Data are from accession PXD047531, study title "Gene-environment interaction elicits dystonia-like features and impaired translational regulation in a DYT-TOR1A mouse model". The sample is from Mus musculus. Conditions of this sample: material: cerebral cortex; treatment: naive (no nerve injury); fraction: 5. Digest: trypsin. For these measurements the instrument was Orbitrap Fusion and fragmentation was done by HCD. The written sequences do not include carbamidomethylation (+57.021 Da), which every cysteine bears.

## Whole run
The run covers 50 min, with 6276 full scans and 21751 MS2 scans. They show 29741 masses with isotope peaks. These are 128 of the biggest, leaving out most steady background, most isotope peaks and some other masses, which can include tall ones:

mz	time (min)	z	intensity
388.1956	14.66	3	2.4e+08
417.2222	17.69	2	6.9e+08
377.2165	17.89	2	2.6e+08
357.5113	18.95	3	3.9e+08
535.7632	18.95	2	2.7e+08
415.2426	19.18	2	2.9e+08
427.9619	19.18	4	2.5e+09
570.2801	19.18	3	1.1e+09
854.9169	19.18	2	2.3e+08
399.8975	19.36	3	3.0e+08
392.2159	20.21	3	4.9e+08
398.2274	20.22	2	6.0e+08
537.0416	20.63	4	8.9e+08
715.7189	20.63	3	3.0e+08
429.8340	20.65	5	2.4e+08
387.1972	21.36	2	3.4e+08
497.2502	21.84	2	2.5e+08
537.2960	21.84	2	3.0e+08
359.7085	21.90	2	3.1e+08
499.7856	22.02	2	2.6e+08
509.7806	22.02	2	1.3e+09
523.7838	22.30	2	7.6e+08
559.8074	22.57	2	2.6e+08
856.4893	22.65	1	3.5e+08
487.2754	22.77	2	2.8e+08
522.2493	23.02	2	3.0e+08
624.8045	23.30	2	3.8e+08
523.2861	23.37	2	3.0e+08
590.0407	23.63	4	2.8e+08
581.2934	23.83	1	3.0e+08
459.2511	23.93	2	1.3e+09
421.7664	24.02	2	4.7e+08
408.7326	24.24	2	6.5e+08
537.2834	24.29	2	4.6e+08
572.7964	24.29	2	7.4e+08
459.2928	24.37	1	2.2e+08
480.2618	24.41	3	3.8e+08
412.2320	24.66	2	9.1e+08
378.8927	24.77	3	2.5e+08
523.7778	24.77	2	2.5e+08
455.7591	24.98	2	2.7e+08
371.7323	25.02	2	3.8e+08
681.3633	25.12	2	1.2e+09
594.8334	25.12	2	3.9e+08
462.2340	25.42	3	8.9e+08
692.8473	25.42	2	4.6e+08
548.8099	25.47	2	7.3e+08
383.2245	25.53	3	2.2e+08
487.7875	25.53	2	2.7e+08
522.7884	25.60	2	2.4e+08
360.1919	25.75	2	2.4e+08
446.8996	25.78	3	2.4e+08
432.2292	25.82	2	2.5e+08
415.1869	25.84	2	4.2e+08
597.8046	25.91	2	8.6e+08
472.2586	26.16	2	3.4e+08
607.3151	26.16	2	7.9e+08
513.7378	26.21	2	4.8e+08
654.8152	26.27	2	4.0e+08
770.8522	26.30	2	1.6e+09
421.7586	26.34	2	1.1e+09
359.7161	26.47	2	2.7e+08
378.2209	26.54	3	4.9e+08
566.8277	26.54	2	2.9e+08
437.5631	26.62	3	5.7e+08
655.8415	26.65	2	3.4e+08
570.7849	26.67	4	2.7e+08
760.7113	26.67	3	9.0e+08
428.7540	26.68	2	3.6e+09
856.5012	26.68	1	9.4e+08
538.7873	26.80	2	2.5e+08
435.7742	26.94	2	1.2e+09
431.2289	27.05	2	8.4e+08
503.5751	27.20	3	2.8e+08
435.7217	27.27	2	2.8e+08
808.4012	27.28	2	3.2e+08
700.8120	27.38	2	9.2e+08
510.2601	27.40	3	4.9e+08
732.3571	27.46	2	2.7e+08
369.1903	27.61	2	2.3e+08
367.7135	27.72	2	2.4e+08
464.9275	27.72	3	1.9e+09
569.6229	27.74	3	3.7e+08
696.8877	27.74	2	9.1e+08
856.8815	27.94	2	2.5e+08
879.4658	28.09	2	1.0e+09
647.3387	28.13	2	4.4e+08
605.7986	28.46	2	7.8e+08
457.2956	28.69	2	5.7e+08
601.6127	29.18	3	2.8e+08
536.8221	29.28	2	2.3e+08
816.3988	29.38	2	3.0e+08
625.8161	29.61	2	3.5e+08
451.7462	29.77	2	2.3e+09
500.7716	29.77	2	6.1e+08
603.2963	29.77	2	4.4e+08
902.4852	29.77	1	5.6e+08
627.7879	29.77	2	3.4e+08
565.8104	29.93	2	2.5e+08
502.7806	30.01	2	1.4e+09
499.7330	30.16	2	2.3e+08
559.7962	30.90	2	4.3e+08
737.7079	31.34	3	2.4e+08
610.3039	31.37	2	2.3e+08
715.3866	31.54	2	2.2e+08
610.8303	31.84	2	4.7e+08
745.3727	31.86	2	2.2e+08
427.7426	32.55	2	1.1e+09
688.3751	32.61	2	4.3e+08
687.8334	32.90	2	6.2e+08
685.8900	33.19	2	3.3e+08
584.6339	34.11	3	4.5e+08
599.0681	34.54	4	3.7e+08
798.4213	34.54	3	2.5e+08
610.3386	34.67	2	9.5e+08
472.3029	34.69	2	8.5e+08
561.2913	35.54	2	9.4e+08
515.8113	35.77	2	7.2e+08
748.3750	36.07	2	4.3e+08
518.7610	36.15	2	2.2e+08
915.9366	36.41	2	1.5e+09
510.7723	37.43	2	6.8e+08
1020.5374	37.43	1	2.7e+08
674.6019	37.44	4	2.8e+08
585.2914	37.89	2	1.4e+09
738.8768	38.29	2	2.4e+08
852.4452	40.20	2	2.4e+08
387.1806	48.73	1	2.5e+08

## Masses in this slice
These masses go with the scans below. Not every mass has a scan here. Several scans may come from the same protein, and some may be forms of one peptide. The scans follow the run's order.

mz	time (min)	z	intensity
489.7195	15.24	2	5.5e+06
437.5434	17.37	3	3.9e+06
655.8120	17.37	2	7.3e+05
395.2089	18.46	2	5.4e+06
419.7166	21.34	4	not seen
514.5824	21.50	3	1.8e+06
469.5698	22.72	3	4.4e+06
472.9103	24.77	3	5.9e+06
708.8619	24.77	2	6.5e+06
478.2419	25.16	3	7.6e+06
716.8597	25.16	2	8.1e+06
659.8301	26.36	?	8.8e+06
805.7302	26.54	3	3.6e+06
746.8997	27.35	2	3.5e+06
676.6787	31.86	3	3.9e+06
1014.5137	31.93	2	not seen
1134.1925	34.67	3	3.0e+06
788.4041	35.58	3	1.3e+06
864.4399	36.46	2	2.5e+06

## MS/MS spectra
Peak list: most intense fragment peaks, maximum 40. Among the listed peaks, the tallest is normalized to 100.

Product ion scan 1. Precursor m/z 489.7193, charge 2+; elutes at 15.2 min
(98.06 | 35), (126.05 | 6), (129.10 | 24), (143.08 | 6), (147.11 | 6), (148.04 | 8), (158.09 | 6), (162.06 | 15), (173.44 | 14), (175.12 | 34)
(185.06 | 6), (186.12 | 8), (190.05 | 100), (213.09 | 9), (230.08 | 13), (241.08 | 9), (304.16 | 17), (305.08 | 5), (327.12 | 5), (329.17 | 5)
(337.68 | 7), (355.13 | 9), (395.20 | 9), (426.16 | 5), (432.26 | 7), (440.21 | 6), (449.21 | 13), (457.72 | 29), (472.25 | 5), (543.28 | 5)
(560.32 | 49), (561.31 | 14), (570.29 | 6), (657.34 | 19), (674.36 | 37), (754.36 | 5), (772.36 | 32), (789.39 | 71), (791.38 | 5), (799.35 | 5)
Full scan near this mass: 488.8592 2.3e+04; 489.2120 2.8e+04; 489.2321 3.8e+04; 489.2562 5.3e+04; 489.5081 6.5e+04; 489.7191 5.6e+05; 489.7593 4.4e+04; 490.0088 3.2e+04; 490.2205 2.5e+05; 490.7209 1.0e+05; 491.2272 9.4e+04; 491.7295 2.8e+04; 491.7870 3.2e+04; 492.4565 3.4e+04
Candidate: [Acetyl]-M[Oxidation]DNAGKER, probability 0.99
Peak identities: b1 (190.05) | y7 (789.39) | y5 (560.32) | y6 (674.36) | y1 (175.12) | y7-NH3 (772.36) | parent-CH4SO 2+ (457.72) | y6-NH3 (657.34) | y2 (304.16) | a1 (162.06) | int. DN (230.08) | b3-CH4SO (355.13) | y7 2+ (395.20) | b2-CH4SO (241.08) | int. GK (186.12) | y3 (432.26) | y6 2+ (337.68) | y1-NH3 (158.09) | y6-NH3 2+ (329.17) | b2 (305.08) | y4-NH3 (472.25)

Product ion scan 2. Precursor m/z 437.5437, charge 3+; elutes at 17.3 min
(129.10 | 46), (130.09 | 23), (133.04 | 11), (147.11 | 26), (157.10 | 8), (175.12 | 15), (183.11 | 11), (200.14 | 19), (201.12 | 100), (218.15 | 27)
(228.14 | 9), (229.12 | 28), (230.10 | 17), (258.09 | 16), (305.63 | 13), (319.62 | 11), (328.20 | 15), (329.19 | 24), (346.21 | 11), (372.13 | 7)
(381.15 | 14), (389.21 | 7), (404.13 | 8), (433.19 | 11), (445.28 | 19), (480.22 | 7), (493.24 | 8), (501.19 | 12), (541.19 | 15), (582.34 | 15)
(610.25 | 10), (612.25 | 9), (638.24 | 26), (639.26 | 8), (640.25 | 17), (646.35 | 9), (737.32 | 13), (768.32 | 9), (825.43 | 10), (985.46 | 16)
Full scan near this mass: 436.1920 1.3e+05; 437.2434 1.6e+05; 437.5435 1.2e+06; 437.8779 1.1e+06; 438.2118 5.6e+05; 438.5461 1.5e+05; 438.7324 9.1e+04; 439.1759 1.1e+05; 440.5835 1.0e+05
Candidate: VEPCNEHVQAK, probability 0.99
Peak identities: a2 (201.12) | y1-H2O (129.10) | b2 (229.12) | y2 (218.15) | int. PCNEH (638.24) | y1 (147.11) | y3-NH3 (329.19) | y1-NH3 (130.09) | y2-H2O (200.14) | y4 (445.28) | int. PC-CO (230.10) | int. PC (258.09) | y8 (985.46) | y5 (582.34) | int. CNEH (541.19) | y3-H2O (328.20) | int. NEH (381.15) | immonium C(cam) (133.04) | y3 (346.21) | y7 (825.43) | int. VQ (228.14) | int. CNE (404.13) | y8 2+ (493.24) | int. PCN (372.13) | int. NEHV (480.22)

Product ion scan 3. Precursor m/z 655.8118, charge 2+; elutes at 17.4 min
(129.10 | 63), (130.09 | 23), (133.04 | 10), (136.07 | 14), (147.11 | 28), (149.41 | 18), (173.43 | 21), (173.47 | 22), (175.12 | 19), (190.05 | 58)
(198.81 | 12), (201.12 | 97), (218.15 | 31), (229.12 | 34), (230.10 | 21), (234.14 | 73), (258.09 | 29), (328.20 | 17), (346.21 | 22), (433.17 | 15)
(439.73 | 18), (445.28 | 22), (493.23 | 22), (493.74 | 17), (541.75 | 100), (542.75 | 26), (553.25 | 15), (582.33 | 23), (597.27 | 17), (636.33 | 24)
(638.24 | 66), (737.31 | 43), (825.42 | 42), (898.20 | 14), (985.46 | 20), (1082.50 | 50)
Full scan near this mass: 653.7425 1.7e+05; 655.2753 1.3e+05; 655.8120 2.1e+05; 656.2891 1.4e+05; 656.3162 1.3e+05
The same neutral mass as scan 2, in a different charge state and at about the same time. The peaks in common include that scan's y1, y2, y3, y4, y5, y7, y8 and y8 2+.
Candidate: VEPCNEHVQAK, probability 0.99
Peak identities: y9 2+ (541.75) | a2 (201.12) | int. PCNEH (638.24) | y1-H2O (129.10) | y9 (1082.50) | int. PCNEHV (737.31) | y7 (825.42) | b2 (229.12) | y2 (218.15) | int. PC (258.09) | y1 (147.11) | y5 (582.33) | y1-NH3 (130.09) | y8 2+ (493.23) | y4 (445.28) | y3 (346.21) | int. PC-CO (230.10) | y8 (985.46) | y10-H2O 2+ (597.27) | immonium C(cam) (133.04)

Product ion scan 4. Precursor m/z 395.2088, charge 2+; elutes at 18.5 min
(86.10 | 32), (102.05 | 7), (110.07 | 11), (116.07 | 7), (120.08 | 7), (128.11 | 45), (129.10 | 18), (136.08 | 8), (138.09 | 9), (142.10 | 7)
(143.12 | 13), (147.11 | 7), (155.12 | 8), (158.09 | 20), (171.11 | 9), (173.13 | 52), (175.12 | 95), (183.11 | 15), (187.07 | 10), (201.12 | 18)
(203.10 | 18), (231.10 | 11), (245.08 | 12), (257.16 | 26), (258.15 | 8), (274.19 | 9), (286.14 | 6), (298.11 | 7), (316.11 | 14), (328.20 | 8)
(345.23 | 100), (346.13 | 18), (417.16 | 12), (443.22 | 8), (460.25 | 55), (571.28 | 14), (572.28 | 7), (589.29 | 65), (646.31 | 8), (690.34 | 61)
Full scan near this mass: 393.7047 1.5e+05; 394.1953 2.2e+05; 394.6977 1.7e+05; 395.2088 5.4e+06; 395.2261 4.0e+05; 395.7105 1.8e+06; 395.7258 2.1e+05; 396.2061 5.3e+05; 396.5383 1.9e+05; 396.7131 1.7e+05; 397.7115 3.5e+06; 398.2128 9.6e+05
Candidate: VTEDAVR, probability 0.99
Peak identities: y3 (345.23) | y1 (175.12) | y5 (589.29) | y6 (690.34) | y4 (460.25) | a2 (173.13) | y2-NH3 (257.16) | y1-NH3 (158.09) | int. TED (346.13) | b2 (201.12) | int. TE-CO (203.10) | b2-H2O (183.11) | y5-H2O (571.28) | int. EDA (316.11) | int. AV-CO (143.12) | int. TEDA (417.16) | int. ED (245.08) | int. TE (231.10) | int. DA (187.07) | int. AV (171.11) | y2 (274.19) | y3-NH3 (328.20) | y4-NH3 (443.22) | immonium E (102.05) | int. EDA-H2O (298.11) | y5-H2O 2+ (286.14)

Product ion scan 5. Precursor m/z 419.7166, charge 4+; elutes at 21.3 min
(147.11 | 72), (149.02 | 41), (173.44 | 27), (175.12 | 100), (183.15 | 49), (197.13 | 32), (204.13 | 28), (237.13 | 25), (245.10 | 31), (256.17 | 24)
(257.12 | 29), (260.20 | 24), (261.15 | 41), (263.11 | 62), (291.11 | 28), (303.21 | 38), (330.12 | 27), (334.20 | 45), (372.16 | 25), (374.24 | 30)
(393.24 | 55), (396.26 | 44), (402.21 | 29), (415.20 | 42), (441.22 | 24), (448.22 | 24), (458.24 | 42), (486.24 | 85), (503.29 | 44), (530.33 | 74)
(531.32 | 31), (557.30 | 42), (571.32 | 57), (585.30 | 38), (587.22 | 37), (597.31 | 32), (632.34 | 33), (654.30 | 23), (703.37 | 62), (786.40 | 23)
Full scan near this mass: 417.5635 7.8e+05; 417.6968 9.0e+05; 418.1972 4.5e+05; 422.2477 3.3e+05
Candidate: EREAVQLM[Oxidation]AEAEKR, probability 0.99
Peak identities: y1 (175.12) | b4 (486.24) | y6 (703.37) | y4 (503.29) | b3 (415.20) | a4 (458.24) | y2 (303.21) | b5 (585.30) | y5 (632.34)

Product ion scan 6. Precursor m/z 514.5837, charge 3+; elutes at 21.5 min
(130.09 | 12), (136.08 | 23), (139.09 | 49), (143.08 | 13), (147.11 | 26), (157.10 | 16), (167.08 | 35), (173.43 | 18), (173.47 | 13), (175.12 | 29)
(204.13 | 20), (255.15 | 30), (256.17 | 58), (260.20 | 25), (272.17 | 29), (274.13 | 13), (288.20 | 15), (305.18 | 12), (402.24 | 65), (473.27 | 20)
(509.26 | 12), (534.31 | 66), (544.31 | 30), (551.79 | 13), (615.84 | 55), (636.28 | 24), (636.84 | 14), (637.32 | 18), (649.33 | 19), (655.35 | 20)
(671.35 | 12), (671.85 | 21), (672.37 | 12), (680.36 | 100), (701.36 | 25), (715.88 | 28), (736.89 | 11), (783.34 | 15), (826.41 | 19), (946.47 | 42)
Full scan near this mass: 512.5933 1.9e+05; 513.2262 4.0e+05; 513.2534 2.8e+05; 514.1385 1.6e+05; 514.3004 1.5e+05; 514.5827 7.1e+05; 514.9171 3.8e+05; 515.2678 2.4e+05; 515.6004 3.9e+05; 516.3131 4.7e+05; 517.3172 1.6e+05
Candidate: GPHAASDFSQAAPTGK, probability 0.99
Peak identities: y4 (402.24) | y6 (544.31) | y1 (147.11) | b7 (636.28) | y5 (473.27) | y7-NH3 (655.35) | y2 (204.13) | b8 (783.34) | b3-H2O (274.13) | y3 (305.18) | y7 (672.37) | y1-NH3 (130.09)

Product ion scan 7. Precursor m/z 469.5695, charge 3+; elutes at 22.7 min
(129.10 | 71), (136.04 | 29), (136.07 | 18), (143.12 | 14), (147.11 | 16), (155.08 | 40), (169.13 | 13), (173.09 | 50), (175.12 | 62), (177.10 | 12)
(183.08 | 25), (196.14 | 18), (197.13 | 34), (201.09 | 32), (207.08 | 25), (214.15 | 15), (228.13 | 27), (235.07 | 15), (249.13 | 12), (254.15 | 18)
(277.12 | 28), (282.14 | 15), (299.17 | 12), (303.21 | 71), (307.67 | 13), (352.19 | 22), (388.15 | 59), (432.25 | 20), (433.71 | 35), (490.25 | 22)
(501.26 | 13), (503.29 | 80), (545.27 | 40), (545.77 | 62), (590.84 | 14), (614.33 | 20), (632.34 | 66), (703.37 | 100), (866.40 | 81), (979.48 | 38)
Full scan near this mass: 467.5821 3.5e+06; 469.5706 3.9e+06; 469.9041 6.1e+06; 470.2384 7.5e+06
Relative to scan 5, the neutral mass is about 269.15 Da lighter. Shared peaks include that scan's y1, y2, y4, y5 and y6.
Candidate: EAVQLM[Dioxidation]AEAEKR, probability 0.90
Peak identities: y6 (703.37) | y7 (866.40) | y4 (503.29) | y2 (303.21) | y5 (632.34) | y1 (175.12) | y9-NH3 2+ (545.77) | a2 (173.09) | y9-H2O 2+ (545.27) | y8 (979.48) | y7 2+ (433.71) | b2 (201.09) | int. LM[Dioxidation] (277.12) | int. VQ (228.13) | int. M[Dioxidation]A-CO (207.08) | b2-H2O (183.08) | y6 2+ (352.19) | y8 2+ (490.25) | y3 (432.25) | int. M[Dioxidation]A (235.07) | b3-H2O (282.14) | y5-H2O 2+ (307.67) | int. AVQ (299.17) | int. LM[Dioxidation]-CO (249.13)

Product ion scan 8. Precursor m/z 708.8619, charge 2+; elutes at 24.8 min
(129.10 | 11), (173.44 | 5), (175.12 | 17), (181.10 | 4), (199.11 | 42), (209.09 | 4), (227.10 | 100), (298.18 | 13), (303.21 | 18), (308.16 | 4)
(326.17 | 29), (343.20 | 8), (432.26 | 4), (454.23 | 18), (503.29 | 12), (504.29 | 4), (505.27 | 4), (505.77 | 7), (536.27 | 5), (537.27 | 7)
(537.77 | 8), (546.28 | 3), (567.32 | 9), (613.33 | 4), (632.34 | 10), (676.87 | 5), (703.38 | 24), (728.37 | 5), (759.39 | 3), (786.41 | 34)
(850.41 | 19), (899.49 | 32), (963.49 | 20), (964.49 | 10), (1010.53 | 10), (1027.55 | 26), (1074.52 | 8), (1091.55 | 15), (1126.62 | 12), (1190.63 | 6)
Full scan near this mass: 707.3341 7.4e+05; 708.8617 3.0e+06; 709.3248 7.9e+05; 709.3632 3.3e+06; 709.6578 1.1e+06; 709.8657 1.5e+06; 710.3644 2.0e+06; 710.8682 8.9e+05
Relative to scan 5, the neutral mass is about 259.13 Da lighter. Recurring here: scan 5's y1, y2, y4, y5 and y6. Shifted by that mass: scan 5's b4 to 227.10 (b2 here), b5 to 326.17 (b3 here).
Candidate: [Delta:H(2)C(2)]-EAVQLM[Oxidation]AEAEKR, probability 0.90
Peak identities: b2 (227.10) | a2 (199.11) | y7-CH4SO (786.41) | y8-CH4SO (899.49) | b3 (326.17) | y9-CH4SO (1027.55) | y6 (703.38) | y8 (963.49) | y7 (850.41) | b4 (454.23) | y2 (303.21) | y1 (175.12) | y9 (1091.55) | a3 (298.18) | y4 (503.29) | y10-CH4SO (1126.62) | y5 (632.34) | b5 (567.32) | y9-NH3 (1074.52) | y9-NH3 2+ (537.77) | y9-H2O 2+ (537.27) | y10 (1190.63) | parent-CH4SO 2+ (676.87) | y3 (432.26) | b2-H2O (209.09) | b3-H2O (308.16) | y9 2+ (546.28)

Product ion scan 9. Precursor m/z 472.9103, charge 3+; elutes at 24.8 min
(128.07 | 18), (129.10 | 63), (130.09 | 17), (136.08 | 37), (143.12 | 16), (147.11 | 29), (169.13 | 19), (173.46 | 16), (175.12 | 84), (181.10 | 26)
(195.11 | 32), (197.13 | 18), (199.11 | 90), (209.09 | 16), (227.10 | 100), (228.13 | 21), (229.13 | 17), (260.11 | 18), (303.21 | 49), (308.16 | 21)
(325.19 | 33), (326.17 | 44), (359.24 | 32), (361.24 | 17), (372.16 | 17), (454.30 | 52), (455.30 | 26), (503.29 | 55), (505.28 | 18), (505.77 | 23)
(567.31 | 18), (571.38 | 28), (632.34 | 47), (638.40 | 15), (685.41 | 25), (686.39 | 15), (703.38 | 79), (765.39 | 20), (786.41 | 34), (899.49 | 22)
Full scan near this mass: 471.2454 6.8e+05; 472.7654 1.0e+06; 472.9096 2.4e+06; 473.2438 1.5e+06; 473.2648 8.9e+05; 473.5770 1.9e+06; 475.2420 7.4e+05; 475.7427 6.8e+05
The same neutral mass as scan 8, at another charge and at about the same time. The peaks in common include that scan's b2, b3, b5, y1, y2, y4, y5 and y6.
Candidate: [Delta:H(2)C(2)]-EAVQLM[Oxidation]AEAEKR, probability 0.85
Peak identities: b2 (227.10) | a2 (199.11) | y1 (175.12) | y6 (703.38) | y4 (503.29) | y2 (303.21) | y5 (632.34) | b3 (326.17) | y7-CH4SO (786.41) | b3-H2O (308.16) | int. VQ (228.13) | b5 (567.31) | a1 (128.07) | b2-H2O (209.09)

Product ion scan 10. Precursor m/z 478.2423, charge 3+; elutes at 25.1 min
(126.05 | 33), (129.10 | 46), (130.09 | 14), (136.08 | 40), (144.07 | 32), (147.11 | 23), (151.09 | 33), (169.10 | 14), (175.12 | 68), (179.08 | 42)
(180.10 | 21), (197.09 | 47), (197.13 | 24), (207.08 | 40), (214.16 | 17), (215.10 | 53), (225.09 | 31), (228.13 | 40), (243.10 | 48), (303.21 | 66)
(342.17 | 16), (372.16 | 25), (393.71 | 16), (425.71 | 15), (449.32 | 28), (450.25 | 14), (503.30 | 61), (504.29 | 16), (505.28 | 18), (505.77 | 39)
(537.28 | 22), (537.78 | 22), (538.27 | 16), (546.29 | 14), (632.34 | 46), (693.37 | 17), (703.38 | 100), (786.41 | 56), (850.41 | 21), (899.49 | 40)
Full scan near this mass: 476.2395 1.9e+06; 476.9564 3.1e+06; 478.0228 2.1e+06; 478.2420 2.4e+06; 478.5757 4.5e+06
Compared with scan 8, this peptide measures about 16.00 Da heavier. Shared peaks include scan 8's y1, y2, y4, y5, y6 and y7. Shifted by that mass: that scan's b2 to 243.10, b3 to 342.17.
Candidate: [Acetyl]-EAVQLM[Oxidation]AEAEKR, probability 0.85
Peak identities: y6 (703.38) | y1 (175.12) | y2 (303.21) | y4 (503.30) | y7-CH4SO (786.41) | a2 (215.10) | b2 (243.10) | y5 (632.34) | y8-CH4SO (899.49) | int. VQ (228.13) | a1 (144.07) | b2-H2O (225.09) | y9-H2O 2+ M+1 (537.78) | y9-H2O 2+ (537.28) | y7 (850.41) | b3 (342.17) | y7-CH4SO 2+ (393.71) | y7 2+ (425.71)

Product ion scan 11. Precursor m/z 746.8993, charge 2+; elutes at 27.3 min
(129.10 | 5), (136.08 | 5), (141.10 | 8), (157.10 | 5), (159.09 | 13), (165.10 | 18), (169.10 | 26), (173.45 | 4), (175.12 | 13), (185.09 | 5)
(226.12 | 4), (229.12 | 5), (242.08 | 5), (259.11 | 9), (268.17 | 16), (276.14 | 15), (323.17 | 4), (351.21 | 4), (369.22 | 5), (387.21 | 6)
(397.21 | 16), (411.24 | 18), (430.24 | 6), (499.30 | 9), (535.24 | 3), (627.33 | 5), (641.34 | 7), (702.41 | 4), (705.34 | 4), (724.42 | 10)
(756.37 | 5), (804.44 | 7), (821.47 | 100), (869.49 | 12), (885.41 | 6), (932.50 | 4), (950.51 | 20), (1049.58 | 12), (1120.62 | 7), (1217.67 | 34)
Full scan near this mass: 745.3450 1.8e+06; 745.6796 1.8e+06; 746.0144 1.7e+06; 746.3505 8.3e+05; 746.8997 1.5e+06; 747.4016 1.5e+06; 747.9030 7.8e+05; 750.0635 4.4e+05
Candidate: FQPAVEPPQPQVR, probability 0.99
Peak identities: y7 (821.47) | y11 (1217.67) | int. PA (169.10) | y8 (950.51) | y7 2+ (411.24) | int. PAV (268.17) | int. PAVE (397.21) | b2 (276.14) | y1 (175.12) | y9 (1049.58) | y6 (724.42) | y4 (499.30) | b2-NH3 (259.11) | int. PA-CO (141.10) | y7-NH3 (804.44) | y10 (1120.62) | int. QP (226.12) | y8-H2O (932.50) | int. PPQ (323.17)

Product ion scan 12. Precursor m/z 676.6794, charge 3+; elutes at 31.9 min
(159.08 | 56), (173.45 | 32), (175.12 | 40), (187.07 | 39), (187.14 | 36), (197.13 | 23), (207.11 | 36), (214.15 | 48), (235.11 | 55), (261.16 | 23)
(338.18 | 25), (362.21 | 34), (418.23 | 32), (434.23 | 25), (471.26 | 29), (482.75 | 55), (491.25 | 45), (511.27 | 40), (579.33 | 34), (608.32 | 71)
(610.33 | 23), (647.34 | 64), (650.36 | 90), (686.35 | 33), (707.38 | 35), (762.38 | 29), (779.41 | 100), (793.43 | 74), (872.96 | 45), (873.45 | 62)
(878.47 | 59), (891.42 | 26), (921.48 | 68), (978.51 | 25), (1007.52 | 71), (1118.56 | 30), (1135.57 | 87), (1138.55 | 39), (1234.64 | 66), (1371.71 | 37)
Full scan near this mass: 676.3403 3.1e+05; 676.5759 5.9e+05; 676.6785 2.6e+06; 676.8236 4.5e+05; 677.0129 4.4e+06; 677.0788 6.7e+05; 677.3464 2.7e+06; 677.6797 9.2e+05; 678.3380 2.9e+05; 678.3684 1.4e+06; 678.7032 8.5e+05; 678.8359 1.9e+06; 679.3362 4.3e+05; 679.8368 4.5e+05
Candidate: GEPPLYHVQEVEAQIYR, probability 0.99
Peak identities: y6 (779.41) | y5 (650.36) | y9 (1135.57) | y8 (1007.52) | int. PPLYH (608.32) | y15 2+ (921.48) | y10 (1234.64) | y7 (878.47) | a2 (159.08) | y14 2+ (872.96) | int. PLYH (511.27) | y1 (175.12) | b2 (187.07) | y11 (1371.71) | int. PPLYHV (707.38) | y4 (579.33) | y11 2+ (686.35) | y9-NH3 (1118.56) | y6-NH3 (762.38) | int. PPLY (471.26) | y2 (338.18) | int. PLYHV (610.33)

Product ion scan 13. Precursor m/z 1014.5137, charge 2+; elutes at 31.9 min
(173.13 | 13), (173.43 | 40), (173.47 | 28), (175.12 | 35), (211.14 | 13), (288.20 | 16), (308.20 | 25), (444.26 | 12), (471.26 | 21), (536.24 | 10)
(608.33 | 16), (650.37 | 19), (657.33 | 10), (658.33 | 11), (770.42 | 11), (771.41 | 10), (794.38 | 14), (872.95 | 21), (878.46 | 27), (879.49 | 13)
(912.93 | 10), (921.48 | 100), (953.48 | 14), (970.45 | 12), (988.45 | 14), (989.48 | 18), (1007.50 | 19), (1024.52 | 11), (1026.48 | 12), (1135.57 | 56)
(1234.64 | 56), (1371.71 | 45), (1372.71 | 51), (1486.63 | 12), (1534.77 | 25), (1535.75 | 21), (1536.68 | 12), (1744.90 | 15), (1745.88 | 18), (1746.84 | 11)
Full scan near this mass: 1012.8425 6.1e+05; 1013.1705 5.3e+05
Same neutral mass as scan 12, at another charge and at about the same time. Shared peaks include that scan's y5, y7, y8, y9, y10, y11, y14 2+ and y15 2+.
Candidate: GEPPLYHVQEVEAQIYR, probability 0.99
Peak identities: y15 2+ (921.48) | y10 (1234.64) | y9 (1135.57) | y11 M+1 (1372.71) | y11 (1371.71) | y1 (175.12) | y7 (878.46) | y12 (1534.77) | int. PPL (308.20) | int. PPLY (471.26) | y14 2+ (872.95) | y8 (1007.50) | y5 (650.37) | y14 (1744.90) | b7 (794.38) | int. PL (211.14) | b6 (657.33)

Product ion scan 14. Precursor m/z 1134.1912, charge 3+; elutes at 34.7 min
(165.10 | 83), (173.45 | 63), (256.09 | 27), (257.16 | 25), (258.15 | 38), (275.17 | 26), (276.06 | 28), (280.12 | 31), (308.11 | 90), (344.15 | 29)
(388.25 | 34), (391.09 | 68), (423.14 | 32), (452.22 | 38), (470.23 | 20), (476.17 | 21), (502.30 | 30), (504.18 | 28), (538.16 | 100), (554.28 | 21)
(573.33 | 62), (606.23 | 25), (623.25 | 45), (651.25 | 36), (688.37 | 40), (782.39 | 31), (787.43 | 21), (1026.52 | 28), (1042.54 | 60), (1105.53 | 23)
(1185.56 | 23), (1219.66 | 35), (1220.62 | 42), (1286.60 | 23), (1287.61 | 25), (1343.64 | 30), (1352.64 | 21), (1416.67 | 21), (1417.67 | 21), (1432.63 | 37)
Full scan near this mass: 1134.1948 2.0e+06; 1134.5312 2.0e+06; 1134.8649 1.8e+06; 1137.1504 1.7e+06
Candidate: FCDDILDSYFRPGPGGVSPAGQEM[Oxidation]VDANLQK isolated at M+1, probability 0.60; alternatively FCDDILDSYFRPGPGGVSPAGQ[Deamidated]EM[Oxidation]VDANLQK, probability 0.15; alternatively FCDDILDSYFRP[Oxidation]GPGGVSPAGQEMVDANLQK isolated at M+1, probability 0.05; alternatively FCDDILDSYFRPGP[Oxidation]GGVSPAGQEMVDANLQK isolated at M+1, probability 0.05
Peak identities, assuming the first: b4 (538.16) | b2 (308.11) | int. CDD (391.09) | y5 (573.33) | a5 (623.25) | y6 (688.37) | y2-NH3 (258.15) | b11 (1432.63) | b5 (651.25) | y3 (388.25) | b3 (423.14) | a2 (280.12) | y4 (502.30) | int. CD (276.06) | int. CDDI (504.18) | y2 (275.17) | y2-H2O (257.16) | y7 (787.43) | y13 M+1 (1417.67) | y13 (1416.67)

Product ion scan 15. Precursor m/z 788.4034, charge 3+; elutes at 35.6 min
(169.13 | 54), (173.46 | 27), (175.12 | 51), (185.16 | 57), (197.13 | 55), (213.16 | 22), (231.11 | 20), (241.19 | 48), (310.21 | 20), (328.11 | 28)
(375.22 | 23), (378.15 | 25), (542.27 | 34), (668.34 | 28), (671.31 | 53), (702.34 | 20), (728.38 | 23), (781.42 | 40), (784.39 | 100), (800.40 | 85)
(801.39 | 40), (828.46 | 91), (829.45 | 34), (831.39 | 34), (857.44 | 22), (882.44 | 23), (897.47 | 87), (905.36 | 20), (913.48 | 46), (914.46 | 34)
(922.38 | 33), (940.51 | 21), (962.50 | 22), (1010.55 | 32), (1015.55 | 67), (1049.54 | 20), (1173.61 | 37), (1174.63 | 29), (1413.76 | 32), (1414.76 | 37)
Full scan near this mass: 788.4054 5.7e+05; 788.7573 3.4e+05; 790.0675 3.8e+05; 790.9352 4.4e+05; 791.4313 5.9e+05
Candidate: VIPVLEDNYM[Oxidation]YLIIEEHTR, probability 0.99
Peak identities: y6 (784.39) | y7 (897.47) | a2 (185.16) | y5 (671.31) | y1 (175.12) | y9 (1173.61) | y4 (542.27) | y8 (1010.55) | b2 (213.16) | b3 (310.21)

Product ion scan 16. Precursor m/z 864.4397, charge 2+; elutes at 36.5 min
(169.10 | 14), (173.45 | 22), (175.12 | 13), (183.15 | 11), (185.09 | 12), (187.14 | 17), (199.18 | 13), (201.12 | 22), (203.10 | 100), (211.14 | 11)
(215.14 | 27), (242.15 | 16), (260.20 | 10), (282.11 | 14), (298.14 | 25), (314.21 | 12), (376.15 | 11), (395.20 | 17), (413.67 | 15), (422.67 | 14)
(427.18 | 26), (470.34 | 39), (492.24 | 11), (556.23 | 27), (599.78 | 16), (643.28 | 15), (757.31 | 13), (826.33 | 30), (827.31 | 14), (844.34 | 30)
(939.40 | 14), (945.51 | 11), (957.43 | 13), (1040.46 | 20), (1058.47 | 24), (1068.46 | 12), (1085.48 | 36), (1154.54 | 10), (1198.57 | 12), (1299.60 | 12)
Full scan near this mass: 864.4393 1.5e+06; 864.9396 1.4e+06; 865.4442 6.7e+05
Candidate: LTPAEEESNSLQLLSP, probability 0.90
Peak identities: y2 (203.10) | b2 (215.14) | int. PAEE (427.18) | b10 (1058.47) | b10-H2O (1040.46) | a2 (187.14) | y2-H2O (185.09) | int. LLS (314.21) | b12 (1299.60) | b11-NH3 (1154.54)

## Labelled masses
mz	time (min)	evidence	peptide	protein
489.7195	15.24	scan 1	[Acetyl]-M[Oxidation]DNAGKER	Napb
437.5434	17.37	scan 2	VEPCNEHVQAK	Haghl
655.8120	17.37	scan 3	VEPCNEHVQAK	Haghl
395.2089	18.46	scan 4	VTEDAVR	Haghl (or a close relative)
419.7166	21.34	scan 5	EREAVQLM[Oxidation]AEAEKR	Napb
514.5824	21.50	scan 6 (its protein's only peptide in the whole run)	GPHAASDFSQAAPTGK	Maged1 (rests on one peptide)
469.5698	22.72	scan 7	EAVQLM[Dioxidation]AEAEKR	Napb
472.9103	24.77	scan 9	[Delta:H(2)C(2)]-EAVQLM[Oxidation]AEAEKR	Napb
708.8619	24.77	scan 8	[Delta:H(2)C(2)]-EAVQLM[Oxidation]AEAEKR	Napb
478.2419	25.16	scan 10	[Acetyl]-EAVQLM[Oxidation]AEAEKR	Napb
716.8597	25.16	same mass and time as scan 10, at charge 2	[Acetyl]-EAVQLM[Oxidation]AEAEKR	Napb
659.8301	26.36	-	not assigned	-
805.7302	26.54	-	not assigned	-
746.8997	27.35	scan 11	FQPAVEPPQPQVR	Haghl
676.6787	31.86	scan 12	GEPPLYHVQEVEAQIYR	Mtx3
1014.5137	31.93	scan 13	GEPPLYHVQEVEAQIYR	Mtx3
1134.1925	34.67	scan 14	FCDDILDSYFRPGPGGVSPAGQEM[Oxidation]VDANLQK isolated at M+1 (modification uncertain)	Mtx3
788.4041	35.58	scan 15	VIPVLEDNYM[Oxidation]YLIIEEHTR	Haghl
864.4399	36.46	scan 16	LTPAEEESNSLQLLSP	Mtx3

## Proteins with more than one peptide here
- Scans 1, 5, 7, 8, 9 and 10: 3 peptides of Beta-soluble NSF attachment protein (Napb, P28663). These scans cover residues 1-20 of its 298 residues.
- Scans 2, 3, 4, 11 and 15: 4 peptides of Hydroxyacylglutathione hydrolase-like protein (Haghl, Q9DB32). These scans cover residues 5-23, 186-196, 227-233 and 255-267 of its 283 residues. 1 of the peptides could also come from a close relative.
- Scans 12, 13, 14 and 16: 3 peptides of Metaxin (Mtx3, D3YTP3). These scans cover residues 155-171, 232-262 and 297-312 of its 312 residues.